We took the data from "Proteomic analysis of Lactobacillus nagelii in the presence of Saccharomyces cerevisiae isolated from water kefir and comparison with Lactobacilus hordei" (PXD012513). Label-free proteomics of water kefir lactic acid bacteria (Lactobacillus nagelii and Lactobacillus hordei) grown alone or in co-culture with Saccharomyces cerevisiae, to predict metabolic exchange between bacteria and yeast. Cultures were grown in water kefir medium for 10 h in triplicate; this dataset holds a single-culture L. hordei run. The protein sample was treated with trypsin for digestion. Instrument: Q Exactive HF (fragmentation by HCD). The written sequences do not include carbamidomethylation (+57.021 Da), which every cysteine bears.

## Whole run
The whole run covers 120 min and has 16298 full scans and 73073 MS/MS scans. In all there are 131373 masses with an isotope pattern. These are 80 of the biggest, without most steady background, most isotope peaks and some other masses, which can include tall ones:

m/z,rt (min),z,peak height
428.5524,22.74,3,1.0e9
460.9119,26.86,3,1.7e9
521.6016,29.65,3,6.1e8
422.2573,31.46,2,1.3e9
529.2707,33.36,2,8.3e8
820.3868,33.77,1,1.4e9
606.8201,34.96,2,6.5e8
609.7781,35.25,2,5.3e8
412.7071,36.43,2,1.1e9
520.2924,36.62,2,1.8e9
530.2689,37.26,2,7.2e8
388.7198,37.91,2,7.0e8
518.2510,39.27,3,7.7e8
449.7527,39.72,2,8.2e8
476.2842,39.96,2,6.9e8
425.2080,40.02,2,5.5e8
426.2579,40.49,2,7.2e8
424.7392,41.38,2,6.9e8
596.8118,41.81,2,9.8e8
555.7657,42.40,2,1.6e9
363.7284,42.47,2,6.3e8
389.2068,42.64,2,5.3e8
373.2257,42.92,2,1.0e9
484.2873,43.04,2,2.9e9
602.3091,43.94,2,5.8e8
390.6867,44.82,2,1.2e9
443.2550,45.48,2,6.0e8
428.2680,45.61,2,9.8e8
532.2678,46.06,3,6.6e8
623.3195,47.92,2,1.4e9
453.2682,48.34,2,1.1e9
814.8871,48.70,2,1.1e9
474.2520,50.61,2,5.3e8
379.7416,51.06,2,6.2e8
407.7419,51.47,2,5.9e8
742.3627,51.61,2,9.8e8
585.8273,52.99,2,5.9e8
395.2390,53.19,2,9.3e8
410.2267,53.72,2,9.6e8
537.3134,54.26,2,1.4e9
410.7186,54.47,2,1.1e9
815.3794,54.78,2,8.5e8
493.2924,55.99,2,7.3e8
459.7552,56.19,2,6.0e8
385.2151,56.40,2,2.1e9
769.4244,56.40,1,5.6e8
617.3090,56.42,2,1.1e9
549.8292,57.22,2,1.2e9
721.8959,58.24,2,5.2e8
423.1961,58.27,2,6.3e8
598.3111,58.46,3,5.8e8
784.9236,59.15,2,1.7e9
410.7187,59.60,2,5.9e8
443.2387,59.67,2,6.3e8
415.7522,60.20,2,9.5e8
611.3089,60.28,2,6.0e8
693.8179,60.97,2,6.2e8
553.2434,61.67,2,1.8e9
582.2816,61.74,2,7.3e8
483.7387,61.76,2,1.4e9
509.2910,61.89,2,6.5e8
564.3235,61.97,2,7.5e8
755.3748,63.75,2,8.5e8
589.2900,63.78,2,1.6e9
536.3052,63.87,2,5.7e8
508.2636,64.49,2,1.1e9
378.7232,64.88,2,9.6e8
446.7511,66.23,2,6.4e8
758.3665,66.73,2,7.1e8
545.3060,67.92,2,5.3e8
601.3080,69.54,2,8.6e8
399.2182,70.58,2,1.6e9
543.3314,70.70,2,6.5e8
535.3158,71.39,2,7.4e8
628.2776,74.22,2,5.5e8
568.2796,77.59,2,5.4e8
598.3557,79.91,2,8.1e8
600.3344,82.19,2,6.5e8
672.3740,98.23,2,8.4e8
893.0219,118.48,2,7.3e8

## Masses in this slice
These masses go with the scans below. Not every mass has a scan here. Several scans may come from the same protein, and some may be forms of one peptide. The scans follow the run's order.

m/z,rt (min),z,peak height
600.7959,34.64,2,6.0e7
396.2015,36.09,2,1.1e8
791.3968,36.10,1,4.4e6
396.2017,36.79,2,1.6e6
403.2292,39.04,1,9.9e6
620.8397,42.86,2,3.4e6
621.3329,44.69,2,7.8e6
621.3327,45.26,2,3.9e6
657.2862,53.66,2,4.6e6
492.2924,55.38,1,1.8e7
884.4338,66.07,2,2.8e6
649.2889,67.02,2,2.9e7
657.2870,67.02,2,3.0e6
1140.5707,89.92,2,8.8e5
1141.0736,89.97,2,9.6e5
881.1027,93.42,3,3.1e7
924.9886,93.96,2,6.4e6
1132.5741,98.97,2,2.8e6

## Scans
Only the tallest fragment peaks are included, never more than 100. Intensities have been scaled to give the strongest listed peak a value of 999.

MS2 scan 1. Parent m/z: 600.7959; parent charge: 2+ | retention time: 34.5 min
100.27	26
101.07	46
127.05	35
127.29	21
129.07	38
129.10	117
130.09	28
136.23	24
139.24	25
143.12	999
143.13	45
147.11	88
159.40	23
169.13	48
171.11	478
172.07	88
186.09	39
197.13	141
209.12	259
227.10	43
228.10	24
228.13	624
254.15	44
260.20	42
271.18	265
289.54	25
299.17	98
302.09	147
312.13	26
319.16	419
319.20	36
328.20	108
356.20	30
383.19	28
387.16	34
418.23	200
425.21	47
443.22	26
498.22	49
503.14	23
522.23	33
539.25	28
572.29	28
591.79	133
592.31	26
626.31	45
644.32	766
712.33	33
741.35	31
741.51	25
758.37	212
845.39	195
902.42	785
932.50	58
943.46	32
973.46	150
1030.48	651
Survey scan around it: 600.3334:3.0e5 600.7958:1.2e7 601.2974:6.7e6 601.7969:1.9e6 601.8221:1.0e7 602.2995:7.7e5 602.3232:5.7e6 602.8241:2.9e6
Labelled peaks: int(GA-CO) 101.07, int(GA) 129.07, y1-H2O 129.10, y1-NH3 130.09, a2 143.12, y1 147.11, b2 171.11, int(GAG) 186.09, int(PE) 227.10, b3 228.13, a4 271.18, b4 299.17, y3 319.16, a5 328.20, b5 356.20, int(PEVG) 383.19, y4 418.23, b6-H2O 425.21, b7-H2O 539.25, y12^2+ 572.29, precursor-H2O^2+ 591.79, y6-H2O 626.31, y6 644.32, y7 758.37, y8 845.39, y9 902.42, y10 973.46, y11 1030.48
Interpretation: GLGAGSNPEVGDK
Probability correct: 99%
Source protein: Cell division protein FtsZ (ftsZ, A0A3Q8C9U5, Liquorilactobacillus hordei)

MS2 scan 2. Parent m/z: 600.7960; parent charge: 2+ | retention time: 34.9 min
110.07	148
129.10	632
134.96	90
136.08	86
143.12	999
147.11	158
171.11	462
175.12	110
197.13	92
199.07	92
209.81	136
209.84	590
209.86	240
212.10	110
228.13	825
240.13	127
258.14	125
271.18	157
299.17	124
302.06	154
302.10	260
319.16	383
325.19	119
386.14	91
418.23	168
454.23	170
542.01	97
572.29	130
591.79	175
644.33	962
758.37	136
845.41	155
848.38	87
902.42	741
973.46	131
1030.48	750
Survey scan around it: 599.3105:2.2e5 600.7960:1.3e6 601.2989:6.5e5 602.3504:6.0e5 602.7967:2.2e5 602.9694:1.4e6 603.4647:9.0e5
The same precursor as scan 1 and at about the same time. Recurring here: scan 1's y4, y6, y7, y8, y9, y10, y11 and y12^2+.
Labelled peaks: y1-H2O 129.10, a2 143.12, y1 147.11, b2 171.11, int(NP) 212.10, b3 228.13, a4 271.18, b4 299.17, y3 319.16, y4 418.23, y12^2+ 572.29, precursor-H2O^2+ 591.79, y6 644.33, y7 758.37, y8 845.41, y9 902.42, y10 973.46, y11 1030.48
Interpretation: GLGAGSNPEVGDK
Probability correct: 99%
Source protein: Cell division protein FtsZ (ftsZ, A0A3Q8C9U5, Liquorilactobacillus hordei)

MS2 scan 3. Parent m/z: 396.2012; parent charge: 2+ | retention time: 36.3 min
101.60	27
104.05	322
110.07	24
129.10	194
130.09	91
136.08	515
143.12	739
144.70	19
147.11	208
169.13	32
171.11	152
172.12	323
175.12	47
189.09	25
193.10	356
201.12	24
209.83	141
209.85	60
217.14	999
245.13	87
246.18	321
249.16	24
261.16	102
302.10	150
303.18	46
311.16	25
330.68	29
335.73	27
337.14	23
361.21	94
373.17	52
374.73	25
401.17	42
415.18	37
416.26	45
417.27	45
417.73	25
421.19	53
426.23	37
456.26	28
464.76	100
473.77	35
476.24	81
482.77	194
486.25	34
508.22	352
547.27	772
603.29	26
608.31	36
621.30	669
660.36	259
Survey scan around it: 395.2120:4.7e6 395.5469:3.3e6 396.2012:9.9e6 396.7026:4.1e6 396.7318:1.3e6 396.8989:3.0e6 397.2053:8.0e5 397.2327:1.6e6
Labelled peaks: imm. M 104.05, y1-H2O 129.10, y1-NH3 130.09, y1 147.11, a2 217.14, b2 245.13, y2 246.18, int(ADD) 302.10, y6^2+ 330.68, y3 361.21, int(ADDV) 401.17, int(IADD) 415.18, y4 476.24, y5 547.27, y6 660.36
Interpretation: MIADDVK
Probability correct: 99%
Source protein: Cell division protein FtsZ (ftsZ, A0A3Q8C9U5, Liquorilactobacillus hordei)

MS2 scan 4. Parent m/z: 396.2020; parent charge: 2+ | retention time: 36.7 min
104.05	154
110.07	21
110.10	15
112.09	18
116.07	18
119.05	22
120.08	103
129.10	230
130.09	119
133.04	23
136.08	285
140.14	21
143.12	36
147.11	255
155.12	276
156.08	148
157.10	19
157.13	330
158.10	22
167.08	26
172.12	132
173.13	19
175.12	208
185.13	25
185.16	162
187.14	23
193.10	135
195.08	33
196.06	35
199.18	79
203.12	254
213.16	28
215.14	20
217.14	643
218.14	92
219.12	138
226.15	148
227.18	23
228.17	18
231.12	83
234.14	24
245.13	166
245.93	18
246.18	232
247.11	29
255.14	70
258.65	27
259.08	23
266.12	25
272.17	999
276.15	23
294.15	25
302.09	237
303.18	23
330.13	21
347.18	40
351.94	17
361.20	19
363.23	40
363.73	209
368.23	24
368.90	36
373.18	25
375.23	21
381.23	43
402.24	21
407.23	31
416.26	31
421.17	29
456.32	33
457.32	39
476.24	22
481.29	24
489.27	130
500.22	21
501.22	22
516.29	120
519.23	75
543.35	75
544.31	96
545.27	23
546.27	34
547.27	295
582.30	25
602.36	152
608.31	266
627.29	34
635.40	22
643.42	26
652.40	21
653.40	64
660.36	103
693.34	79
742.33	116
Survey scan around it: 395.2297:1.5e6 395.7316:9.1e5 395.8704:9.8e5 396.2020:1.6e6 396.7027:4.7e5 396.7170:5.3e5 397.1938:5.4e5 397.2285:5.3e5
Same precursor as scan 3 and at about the same time. Recurring here: scan 3's b2, y1, y2, y4, y5 and y6.
Labelled peaks: imm. M 104.05, y1-H2O 129.10, y1-NH3 130.09, y1 147.11, a2 217.14, a2 M+1 218.14, y2-H2O 228.17, b2 245.13, y2 246.18, int(DDV) 330.13, y4 476.24, y5 547.27, y6 660.36
Interpretation: MIADDVK
Probability correct: 99%
Source protein: Cell division protein FtsZ (ftsZ, A0A3Q8C9U5, Liquorilactobacillus hordei)

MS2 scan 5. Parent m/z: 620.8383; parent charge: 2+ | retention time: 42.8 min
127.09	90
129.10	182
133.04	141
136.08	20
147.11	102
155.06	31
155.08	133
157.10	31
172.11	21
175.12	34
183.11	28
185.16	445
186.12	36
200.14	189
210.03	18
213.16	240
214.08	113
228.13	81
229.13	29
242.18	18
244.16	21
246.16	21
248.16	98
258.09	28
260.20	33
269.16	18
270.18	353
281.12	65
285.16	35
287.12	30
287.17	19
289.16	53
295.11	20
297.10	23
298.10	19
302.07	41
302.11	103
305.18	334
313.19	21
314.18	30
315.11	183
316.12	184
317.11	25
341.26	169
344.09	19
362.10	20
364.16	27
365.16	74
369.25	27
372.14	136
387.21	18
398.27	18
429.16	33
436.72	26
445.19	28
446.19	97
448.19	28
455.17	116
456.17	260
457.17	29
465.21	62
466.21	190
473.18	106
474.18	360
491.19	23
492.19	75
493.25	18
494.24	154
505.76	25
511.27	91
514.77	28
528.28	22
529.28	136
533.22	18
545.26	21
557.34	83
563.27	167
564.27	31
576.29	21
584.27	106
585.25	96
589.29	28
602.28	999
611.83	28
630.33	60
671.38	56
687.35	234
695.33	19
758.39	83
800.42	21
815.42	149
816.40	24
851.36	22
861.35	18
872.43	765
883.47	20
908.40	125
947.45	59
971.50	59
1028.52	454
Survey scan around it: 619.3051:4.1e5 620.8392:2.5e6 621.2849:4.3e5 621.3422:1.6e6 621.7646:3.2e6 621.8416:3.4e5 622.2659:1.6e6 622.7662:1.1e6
Labelled peaks: y1 175.12, a2 185.16, b2 213.16, a3 242.18, b3 270.18, int(NAV) 285.16, y2 289.16, a4 341.26, b4 369.25, y10^2+ 436.72, y12^2+ 514.77, precursor-H2O^2+ 611.83, y6 630.33, y7 687.35, y8 758.39, y9 815.42, y10 872.43, y11 971.50, y12 1028.52
Interpretation: VIGVGGAGGNAVNR
Probability correct: 99%
Source protein: Cell division protein FtsZ (ftsZ, A0A3Q8C9U5, Liquorilactobacillus hordei)

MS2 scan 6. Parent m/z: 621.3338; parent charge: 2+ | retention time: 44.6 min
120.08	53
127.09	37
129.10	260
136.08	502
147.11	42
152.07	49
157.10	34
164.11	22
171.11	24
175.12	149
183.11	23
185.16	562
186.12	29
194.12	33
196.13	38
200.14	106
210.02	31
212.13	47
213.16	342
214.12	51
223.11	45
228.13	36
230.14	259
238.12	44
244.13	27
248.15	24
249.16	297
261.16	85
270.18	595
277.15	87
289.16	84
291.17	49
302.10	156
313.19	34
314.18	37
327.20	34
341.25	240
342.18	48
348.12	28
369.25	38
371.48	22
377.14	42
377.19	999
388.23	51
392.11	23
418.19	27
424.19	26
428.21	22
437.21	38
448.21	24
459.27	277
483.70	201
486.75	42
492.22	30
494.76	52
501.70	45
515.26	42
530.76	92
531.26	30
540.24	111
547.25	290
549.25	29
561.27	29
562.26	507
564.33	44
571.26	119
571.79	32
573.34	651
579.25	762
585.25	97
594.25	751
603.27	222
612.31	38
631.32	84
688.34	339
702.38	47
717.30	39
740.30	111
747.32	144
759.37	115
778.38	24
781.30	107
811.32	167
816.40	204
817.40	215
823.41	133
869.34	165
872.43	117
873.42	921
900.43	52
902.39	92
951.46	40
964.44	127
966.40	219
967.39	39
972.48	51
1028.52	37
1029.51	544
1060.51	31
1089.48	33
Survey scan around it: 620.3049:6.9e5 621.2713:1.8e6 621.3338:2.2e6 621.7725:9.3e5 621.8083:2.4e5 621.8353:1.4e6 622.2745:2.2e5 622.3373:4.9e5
Compared with scan 5, the neutral mass is about 0.99 Da heavier. The peaks in common include scan 5's b2, b3, b4, y1 and y2. Shifted by that mass: that scan's y6 to 631.32, y7 to 688.34, y8 to 759.37, y9 to 816.40, y10 to 873.42.
Labelled peaks: y1 175.12, a2 185.16, b2 213.16, int(GVG) 214.12, b3 270.18, y2 289.16, int(IGVG) 327.20, a4 341.25, b4 369.25, y3 388.23, y10^2+ 437.21, y4 459.27, y11^2+ 486.75, y12^2+ 515.26, y6 631.32, y7 688.34, y8 759.37, y9 816.40, y9 M+1 817.40, y10 873.42, y11 972.48, y12 1029.51
Interpretation: VIGVGGAGGN[Deamidated]AVNR
Probability correct: 98%
Source protein: Cell division protein FtsZ (ftsZ, A0A3Q8C9U5, Liquorilactobacillus hordei)

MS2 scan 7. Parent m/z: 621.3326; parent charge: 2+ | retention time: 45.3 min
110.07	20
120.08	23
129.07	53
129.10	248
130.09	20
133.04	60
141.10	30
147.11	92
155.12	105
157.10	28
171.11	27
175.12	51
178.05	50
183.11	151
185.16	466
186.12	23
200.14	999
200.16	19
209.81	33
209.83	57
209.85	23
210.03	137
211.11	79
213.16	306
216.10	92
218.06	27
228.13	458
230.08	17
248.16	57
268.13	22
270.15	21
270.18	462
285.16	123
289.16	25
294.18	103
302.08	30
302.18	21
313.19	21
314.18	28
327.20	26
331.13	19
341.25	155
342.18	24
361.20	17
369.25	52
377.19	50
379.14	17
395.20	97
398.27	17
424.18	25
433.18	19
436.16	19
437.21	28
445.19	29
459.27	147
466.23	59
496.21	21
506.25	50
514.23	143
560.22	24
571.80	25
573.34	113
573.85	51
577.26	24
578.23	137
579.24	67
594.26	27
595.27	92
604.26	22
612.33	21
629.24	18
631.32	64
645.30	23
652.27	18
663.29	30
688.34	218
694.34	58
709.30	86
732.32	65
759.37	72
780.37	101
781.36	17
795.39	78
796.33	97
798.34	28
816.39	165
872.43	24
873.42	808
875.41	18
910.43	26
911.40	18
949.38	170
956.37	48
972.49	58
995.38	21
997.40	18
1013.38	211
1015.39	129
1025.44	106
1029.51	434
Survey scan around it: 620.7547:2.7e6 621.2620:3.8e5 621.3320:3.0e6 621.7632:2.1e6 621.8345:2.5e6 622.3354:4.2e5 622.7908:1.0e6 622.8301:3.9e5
The same precursor as scan 6. The peaks in common include scan 6's y6, y7, y8, y9, y10, y10^2+, y11 and y12.
Labelled peaks: y1 175.12, a2 185.16, b2 213.16, int(GGN[Deamidated]) 230.08, b3 270.18, int(AVN) 285.16, y2 289.16, int(IGVG) 327.20, a4 341.25, b4 369.25, y10^2+ 437.21, y4 459.27, y13^2+ 571.80, precursor-H2O^2+ 612.33, y6 631.32, y7 688.34, y8 759.37, y9 816.39, y10 873.42, y11 972.49, y12 1029.51
Interpretation: VIGVGGAGGN[Deamidated]AVNR
Probability correct: 98%
Source protein: Cell division protein FtsZ (ftsZ, A0A3Q8C9U5, Liquorilactobacillus hordei)

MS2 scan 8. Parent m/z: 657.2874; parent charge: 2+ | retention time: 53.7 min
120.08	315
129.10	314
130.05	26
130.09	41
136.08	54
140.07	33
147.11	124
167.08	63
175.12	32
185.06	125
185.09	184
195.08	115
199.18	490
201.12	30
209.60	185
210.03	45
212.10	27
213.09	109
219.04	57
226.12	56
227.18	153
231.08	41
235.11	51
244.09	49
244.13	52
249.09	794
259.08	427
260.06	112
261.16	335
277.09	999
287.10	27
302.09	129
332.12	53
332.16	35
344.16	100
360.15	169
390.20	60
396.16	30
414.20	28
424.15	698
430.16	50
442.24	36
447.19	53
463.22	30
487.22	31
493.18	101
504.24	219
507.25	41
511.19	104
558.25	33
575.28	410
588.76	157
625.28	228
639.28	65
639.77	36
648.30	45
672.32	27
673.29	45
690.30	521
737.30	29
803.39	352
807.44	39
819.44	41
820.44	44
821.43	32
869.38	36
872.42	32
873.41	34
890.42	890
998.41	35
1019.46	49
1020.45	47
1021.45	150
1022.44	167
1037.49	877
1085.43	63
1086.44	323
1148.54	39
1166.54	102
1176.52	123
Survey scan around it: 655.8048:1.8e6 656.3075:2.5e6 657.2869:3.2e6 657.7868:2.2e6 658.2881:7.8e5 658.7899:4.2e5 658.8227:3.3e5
Labelled peaks: imm. F 120.08, y1-H2O 129.10, y1-NH3 130.09, y1 147.11, int(SL) 201.12, b2-CH4SO 213.09, int(FS) 235.11, int(NE) 244.09, y2-NH3 244.13, a2 249.09, b2-H2O 259.08, y2 261.16, b2 277.09, b3-CH4SO 360.15, y3 390.20, a3 396.16, int(LDAN) 414.20, b3 424.15, int(DANE) 430.16, b4-CH4SO 447.19, y4-NH3 487.22, b4-H2O 493.18, y4 504.24, b4 511.19, y5-NH3 558.25, y5 575.28, precursor-CH4SO^2+ 625.28, y6 690.30, y7 803.39, y8-H2O 872.42, y8 890.42, y9 1037.49, y10 1166.54
Interpretation: M[Oxidation]EFSLDANENK
Probability correct: 99%
Source protein: Cell division protein FtsZ (ftsZ, A0A3Q8C9U5, Liquorilactobacillus hordei)

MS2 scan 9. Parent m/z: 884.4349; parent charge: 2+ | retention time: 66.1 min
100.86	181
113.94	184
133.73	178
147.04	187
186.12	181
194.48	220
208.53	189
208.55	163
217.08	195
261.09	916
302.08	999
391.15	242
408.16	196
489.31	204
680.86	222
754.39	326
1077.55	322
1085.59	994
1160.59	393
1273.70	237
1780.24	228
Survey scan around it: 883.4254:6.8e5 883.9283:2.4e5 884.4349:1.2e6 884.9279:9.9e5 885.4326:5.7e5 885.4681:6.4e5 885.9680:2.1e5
Labelled peaks: b2 261.09, b3 408.16, y5 489.31, y13^2+ 680.86, y14^2+ 754.39, y11 1160.59
Interpretation: MEFSLDANENKGATIK
Probability correct: 85%
Source protein: Cell division protein FtsZ (ftsZ, A0A3Q8C9U5, Liquorilactobacillus hordei)

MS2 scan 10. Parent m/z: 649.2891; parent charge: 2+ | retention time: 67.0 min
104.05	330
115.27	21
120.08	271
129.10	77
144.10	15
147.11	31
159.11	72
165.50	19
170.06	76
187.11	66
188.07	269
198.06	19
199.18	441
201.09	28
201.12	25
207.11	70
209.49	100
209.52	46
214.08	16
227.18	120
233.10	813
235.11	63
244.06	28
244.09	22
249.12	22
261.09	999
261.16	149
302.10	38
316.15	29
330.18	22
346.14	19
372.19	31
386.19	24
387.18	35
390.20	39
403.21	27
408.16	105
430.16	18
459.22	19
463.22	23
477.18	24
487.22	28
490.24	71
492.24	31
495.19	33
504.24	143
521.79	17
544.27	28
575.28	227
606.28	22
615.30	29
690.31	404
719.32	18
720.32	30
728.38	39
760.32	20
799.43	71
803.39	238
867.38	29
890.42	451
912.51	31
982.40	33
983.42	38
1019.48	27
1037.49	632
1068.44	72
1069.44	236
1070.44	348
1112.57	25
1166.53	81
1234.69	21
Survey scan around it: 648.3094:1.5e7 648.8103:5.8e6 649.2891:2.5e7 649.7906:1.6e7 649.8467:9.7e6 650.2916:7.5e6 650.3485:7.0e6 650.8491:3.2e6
Relative to scan 8, this peptide measures about 16.00 Da lighter. Shared peaks include scan 8's y3, y4, y5, y6, y7, y8, y9 and y10. Moved by the same mass: that scan's b2 to 261.09, b3 to 408.16, b4 to 495.19.
Labelled peaks: imm. M 104.05, imm. F 120.08, y1-H2O 129.10, y1 147.11, int(SL) 201.12, int(FS-CO) 207.11, a2 233.10, int(FS) 235.11, int(NE) 244.09, b2 261.09, y2 261.16, int(SLD) 316.15, y3-H2O 372.19, y3 390.20, b3 408.16, int(DANE) 430.16, int(FSLD) 463.22, b4-H2O 477.18, y4-NH3 487.22, b4 495.19, y4 504.24, y5 575.28, y6 690.31, y7 803.39, y8 890.42, y9-H2O 1019.48, y9 1037.49, y10 1166.53
Interpretation: MEFSLDANENK
Probability correct: 99%
Source protein: Cell division protein FtsZ (ftsZ, A0A3Q8C9U5, Liquorilactobacillus hordei)
Likely interfering peptide: LISDFNDSPMR/2 at m/z 647.81, with b2 227.18, y3 403.21, y4 490.24, y6 719.32, y9 1068.44

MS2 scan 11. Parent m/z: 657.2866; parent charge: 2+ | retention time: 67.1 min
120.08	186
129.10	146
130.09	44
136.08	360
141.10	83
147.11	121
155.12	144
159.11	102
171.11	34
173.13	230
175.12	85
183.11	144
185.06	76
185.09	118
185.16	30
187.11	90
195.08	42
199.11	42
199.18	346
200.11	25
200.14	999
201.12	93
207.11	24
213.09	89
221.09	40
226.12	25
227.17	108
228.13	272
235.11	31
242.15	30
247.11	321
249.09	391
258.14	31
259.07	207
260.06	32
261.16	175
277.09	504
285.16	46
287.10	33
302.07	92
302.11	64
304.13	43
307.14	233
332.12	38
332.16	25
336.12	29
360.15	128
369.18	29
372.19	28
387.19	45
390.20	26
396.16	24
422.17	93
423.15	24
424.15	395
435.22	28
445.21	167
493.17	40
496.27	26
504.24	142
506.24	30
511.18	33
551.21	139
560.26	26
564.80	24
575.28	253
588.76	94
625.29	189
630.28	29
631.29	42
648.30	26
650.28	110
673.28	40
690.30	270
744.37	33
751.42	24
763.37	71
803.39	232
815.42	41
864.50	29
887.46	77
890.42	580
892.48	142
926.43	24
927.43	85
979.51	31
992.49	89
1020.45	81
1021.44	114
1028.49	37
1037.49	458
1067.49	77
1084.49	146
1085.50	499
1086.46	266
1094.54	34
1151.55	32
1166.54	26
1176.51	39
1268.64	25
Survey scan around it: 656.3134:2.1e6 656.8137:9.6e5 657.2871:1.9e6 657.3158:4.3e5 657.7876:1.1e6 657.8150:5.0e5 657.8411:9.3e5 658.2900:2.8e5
The same precursor as scan 8, but 13 min later. Shared peaks include scan 8's y3, y4, y5, y6, y7, y8, y9 and y10.
Labelled peaks: imm. F 120.08, y1-H2O 129.10, y1-NH3 130.09, y1 147.11, b2-CH4SO 213.09, a2 249.09, b2-H2O 259.07, y2 261.16, b2 277.09, b3-CH4SO 360.15, y3-H2O 372.19, int(SLDA) 387.19, y3 390.20, a3 396.16, b3 424.15, b4-H2O 493.17, y4 504.24, b4 511.18, y5 575.28, precursor-CH4SO^2+ 625.29, y6-NH3 673.28, y6 690.30, y7 803.39, y8 890.42, y9-NH3 1020.45, y9 1037.49, y10 1166.54
Interpretation: M[Oxidation]EFSLDANENK
Probability correct: 99%
Source protein: Cell division protein FtsZ (ftsZ, A0A3Q8C9U5, Liquorilactobacillus hordei)
Likely interfering peptide: NIGTYLVEDCK/2 at m/z 656.32, with b2 228.13, b3 285.16, y2 307.14, y3 422.17, y4 551.21, y5 650.28, y6 763.37, y7 926.43

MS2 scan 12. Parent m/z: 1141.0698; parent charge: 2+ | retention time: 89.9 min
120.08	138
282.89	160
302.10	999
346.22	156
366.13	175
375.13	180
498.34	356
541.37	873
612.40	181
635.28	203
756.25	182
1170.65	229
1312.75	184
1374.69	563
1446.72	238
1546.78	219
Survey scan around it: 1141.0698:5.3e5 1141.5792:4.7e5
Labelled peaks: imm. F 120.08, b4 375.13, y5 541.37, y6 612.40, b6 635.28, y14 1170.65, y16 1374.69, y18 1546.78
Interpretation: GADMIFVTAGM[Oxidation]GGGTGTGAAPIIAK as its M+1 isotope
Probability correct: 90%
Source protein: Cell division protein FtsZ (ftsZ, A0A3Q8C9U5, Liquorilactobacillus hordei)

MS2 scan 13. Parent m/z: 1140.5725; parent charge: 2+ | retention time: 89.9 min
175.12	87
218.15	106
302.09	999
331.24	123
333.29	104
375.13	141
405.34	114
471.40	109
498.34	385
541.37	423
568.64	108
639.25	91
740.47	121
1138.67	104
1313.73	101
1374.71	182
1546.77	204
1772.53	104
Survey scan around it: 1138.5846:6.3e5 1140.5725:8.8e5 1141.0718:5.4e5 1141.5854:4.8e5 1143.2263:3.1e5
Labelled peaks: y2 218.15, y3 331.24, b4 375.13, y5 541.37, y8 740.47, y16 1374.71, y18 1546.77
Interpretation: GADMIFVTAGM[Oxidation]GGGTGTGAAPIIAK
Probability correct: 90%
Source protein: Cell division protein FtsZ (ftsZ, A0A3Q8C9U5, Liquorilactobacillus hordei)

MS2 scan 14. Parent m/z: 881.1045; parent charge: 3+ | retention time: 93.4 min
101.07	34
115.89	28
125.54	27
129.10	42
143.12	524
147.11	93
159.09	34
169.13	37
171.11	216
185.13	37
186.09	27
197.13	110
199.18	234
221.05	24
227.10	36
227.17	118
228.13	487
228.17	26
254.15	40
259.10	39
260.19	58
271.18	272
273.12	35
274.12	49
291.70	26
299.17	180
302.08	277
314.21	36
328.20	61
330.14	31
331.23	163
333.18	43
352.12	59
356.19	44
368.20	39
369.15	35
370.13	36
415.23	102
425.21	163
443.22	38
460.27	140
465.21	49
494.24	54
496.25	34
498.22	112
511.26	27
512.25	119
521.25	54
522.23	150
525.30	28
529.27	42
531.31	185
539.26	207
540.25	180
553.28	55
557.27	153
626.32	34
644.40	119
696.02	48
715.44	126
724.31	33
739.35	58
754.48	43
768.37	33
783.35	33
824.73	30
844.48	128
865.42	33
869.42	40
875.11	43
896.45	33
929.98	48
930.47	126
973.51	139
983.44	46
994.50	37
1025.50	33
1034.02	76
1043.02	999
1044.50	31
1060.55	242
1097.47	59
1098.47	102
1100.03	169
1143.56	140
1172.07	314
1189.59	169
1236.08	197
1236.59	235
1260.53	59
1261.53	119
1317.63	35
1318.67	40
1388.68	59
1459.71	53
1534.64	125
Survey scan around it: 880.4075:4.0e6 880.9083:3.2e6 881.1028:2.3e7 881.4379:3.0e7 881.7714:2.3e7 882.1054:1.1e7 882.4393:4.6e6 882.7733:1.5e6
Compared with scan 2, this peptide measures about 1440.71 Da heavier. Shared peaks include that scan's b2, b3, b4 and y1.
Labelled peaks: imm. Q 101.07, y1-H2O 129.10, a2 143.12, y1 147.11, b2 171.11, int(AL) 185.13, int(GAG) 186.09, int(PE) 227.10, b3 228.13, int(GSN) 259.10, y2 260.19, a4 271.18, int(GAGS) 273.12, b4 299.17, y3-NH3 314.21, a5 328.20, int(AGSN) 330.14, y3 331.23, b5 356.19, a6 415.23, b6-H2O 425.21, b6 443.22, y4 460.27, int(PEVGD) 498.22, a7 529.27, y5 531.31, b7-H2O 539.26, b7-NH3 540.25, b7 557.27, y6 644.40, y7 715.44, b9 783.35, y8 844.48, b10-NH3 865.42, precursor-H2O^3+ 875.11, y18^2+ 929.98, y9 973.51, y19^2+ 994.50, y20-H2O^2+ 1034.02, y20^2+ 1043.02, y10 1060.55, y21^2+ 1100.03, y22^2+ 1143.56, y23^2+ 1172.07, y11 1189.59, y25^2+ 1236.08, b14-NH3 1236.59, y12 1317.63, y13 1388.68, y14 1459.71
Interpretation: GLGAGSNPEVGDKAAQESEEALAEALK
Probability correct: 99%
Source protein: Cell division protein FtsZ (ftsZ, A0A3Q8C9U5, Liquorilactobacillus hordei)

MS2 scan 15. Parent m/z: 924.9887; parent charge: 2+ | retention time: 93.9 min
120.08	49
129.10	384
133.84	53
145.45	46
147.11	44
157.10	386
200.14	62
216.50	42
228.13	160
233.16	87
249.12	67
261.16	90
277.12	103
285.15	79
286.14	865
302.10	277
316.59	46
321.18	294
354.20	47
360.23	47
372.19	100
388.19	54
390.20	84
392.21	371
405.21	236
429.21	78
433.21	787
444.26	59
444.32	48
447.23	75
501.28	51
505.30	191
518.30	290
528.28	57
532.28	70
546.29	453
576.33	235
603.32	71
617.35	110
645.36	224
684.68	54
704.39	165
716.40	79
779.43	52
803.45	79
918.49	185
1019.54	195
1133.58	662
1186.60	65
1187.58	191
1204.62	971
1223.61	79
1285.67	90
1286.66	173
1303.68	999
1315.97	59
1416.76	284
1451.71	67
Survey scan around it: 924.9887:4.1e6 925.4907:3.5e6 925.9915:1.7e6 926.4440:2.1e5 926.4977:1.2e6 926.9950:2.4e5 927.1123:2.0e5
Labelled peaks: imm. F 120.08, a2 129.10, y1 147.11, b2 157.10, int(VQ-CO) 200.14, int(VQ) 228.13, int(FI-CO) 233.16, int(EF-CO) 249.12, int(FI) 261.16, int(EF) 277.12, int(VAN) 285.15, b3 286.14, y3 321.18, int(FIV) 360.23, int(EFI-H2O) 372.19, int(EFI) 390.20, y4 392.21, a4 405.21, b4 433.21, y5 505.30, a5 518.30, b5-H2O 528.28, b5 546.29, y6 576.33, b6 645.36, y7 704.39, b7 716.40, y9 918.49, y10 1019.54, y11 1133.58, y12-H2O 1186.60, y12-NH3 1187.58, y12 1204.62, y13-H2O 1285.67, y13-NH3 1286.66, y13 1303.68, y14 1416.76
Interpretation: GVEFIVANTDVQALASSK
Probability correct: 99%
Source protein: Cell division protein FtsZ (ftsZ, A0A3Q8C9U5, Liquorilactobacillus hordei)

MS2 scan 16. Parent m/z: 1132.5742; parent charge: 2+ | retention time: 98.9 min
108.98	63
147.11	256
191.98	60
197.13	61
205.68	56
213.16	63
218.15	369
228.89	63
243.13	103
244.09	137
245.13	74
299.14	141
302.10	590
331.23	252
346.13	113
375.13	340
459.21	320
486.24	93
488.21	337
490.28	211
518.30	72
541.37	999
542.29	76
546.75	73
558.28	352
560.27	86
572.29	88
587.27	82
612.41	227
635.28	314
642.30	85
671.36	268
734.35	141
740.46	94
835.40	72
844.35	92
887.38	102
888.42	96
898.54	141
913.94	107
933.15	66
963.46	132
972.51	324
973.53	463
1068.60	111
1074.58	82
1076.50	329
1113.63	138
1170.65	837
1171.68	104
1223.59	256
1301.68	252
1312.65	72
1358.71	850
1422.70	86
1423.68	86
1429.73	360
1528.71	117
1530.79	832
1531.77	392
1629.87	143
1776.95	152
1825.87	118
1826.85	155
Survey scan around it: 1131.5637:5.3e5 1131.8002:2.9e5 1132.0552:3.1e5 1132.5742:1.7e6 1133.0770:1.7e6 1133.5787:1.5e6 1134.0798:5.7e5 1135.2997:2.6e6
Compared with scan 13, this peptide measures about 16.00 Da lighter. Shared peaks include that scan's b4, y2, y3, y5 and y8. Shifted by that mass: scan 13's y16 to 1358.71, y18 to 1530.79.
Labelled peaks: y1 147.11, y2 218.15, b3 244.09, int(MI) 245.13, y3 331.23, b4 375.13, b5 488.21, y5 541.37, y6 612.41, b6 635.28, b7 734.35, y8 740.46, b8 835.40, b9-H2O 888.42, y10 898.54, b10 963.46, b11-H2O 1076.50, y13 1113.63, y14 1170.65, y15 1301.68, y16 1358.71, y17 1429.73, y18 1530.79, y19 1629.87, y20 1776.95
Interpretation: GADMIFVTAGMGGGTGTGAAPIIAK
Probability correct: 99%
Source protein: Cell division protein FtsZ (ftsZ, A0A3Q8C9U5, Liquorilactobacillus hordei)

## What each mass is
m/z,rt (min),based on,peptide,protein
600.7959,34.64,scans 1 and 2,GLGAGSNPEVGDK,ftsZ
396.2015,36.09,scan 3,MIADDVK,ftsZ
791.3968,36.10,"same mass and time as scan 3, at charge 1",MIADDVK,ftsZ
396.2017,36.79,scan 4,MIADDVK,ftsZ
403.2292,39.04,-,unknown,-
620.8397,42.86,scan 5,VIGVGGAGGNAVNR,ftsZ
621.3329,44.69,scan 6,VIGVGGAGGN[Deamidated]AVNR,ftsZ
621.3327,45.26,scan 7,VIGVGGAGGN[Deamidated]AVNR,ftsZ
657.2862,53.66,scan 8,M[Oxidation]EFSLDANENK,ftsZ
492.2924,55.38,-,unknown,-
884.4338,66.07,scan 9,MEFSLDANENKGATIK,ftsZ
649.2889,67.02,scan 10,MEFSLDANENK,ftsZ
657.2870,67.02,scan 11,M[Oxidation]EFSLDANENK,ftsZ
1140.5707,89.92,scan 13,GADMIFVTAGM[Oxidation]GGGTGTGAAPIIAK,ftsZ
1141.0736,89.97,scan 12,GADMIFVTAGM[Oxidation]GGGTGTGAAPIIAK as its M+1 isotope,ftsZ
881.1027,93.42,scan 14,GLGAGSNPEVGDKAAQESEEALAEALK,ftsZ
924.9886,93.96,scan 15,GVEFIVANTDVQALASSK,ftsZ
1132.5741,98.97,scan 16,GADMIFVTAGMGGGTGTGAAPIIAK,ftsZ

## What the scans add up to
- Scans 1, 2, 3, 4, 5, 6, 7, 8, 9, 10, 11, 12, 13, 14, 15 and 16: 8 peptides of Cell division protein FtsZ (ftsZ, A0A3Q8C9U5, Liquorilactobacillus hordei). These scans cover residues 1-55 and 69-120 of its 416 residues.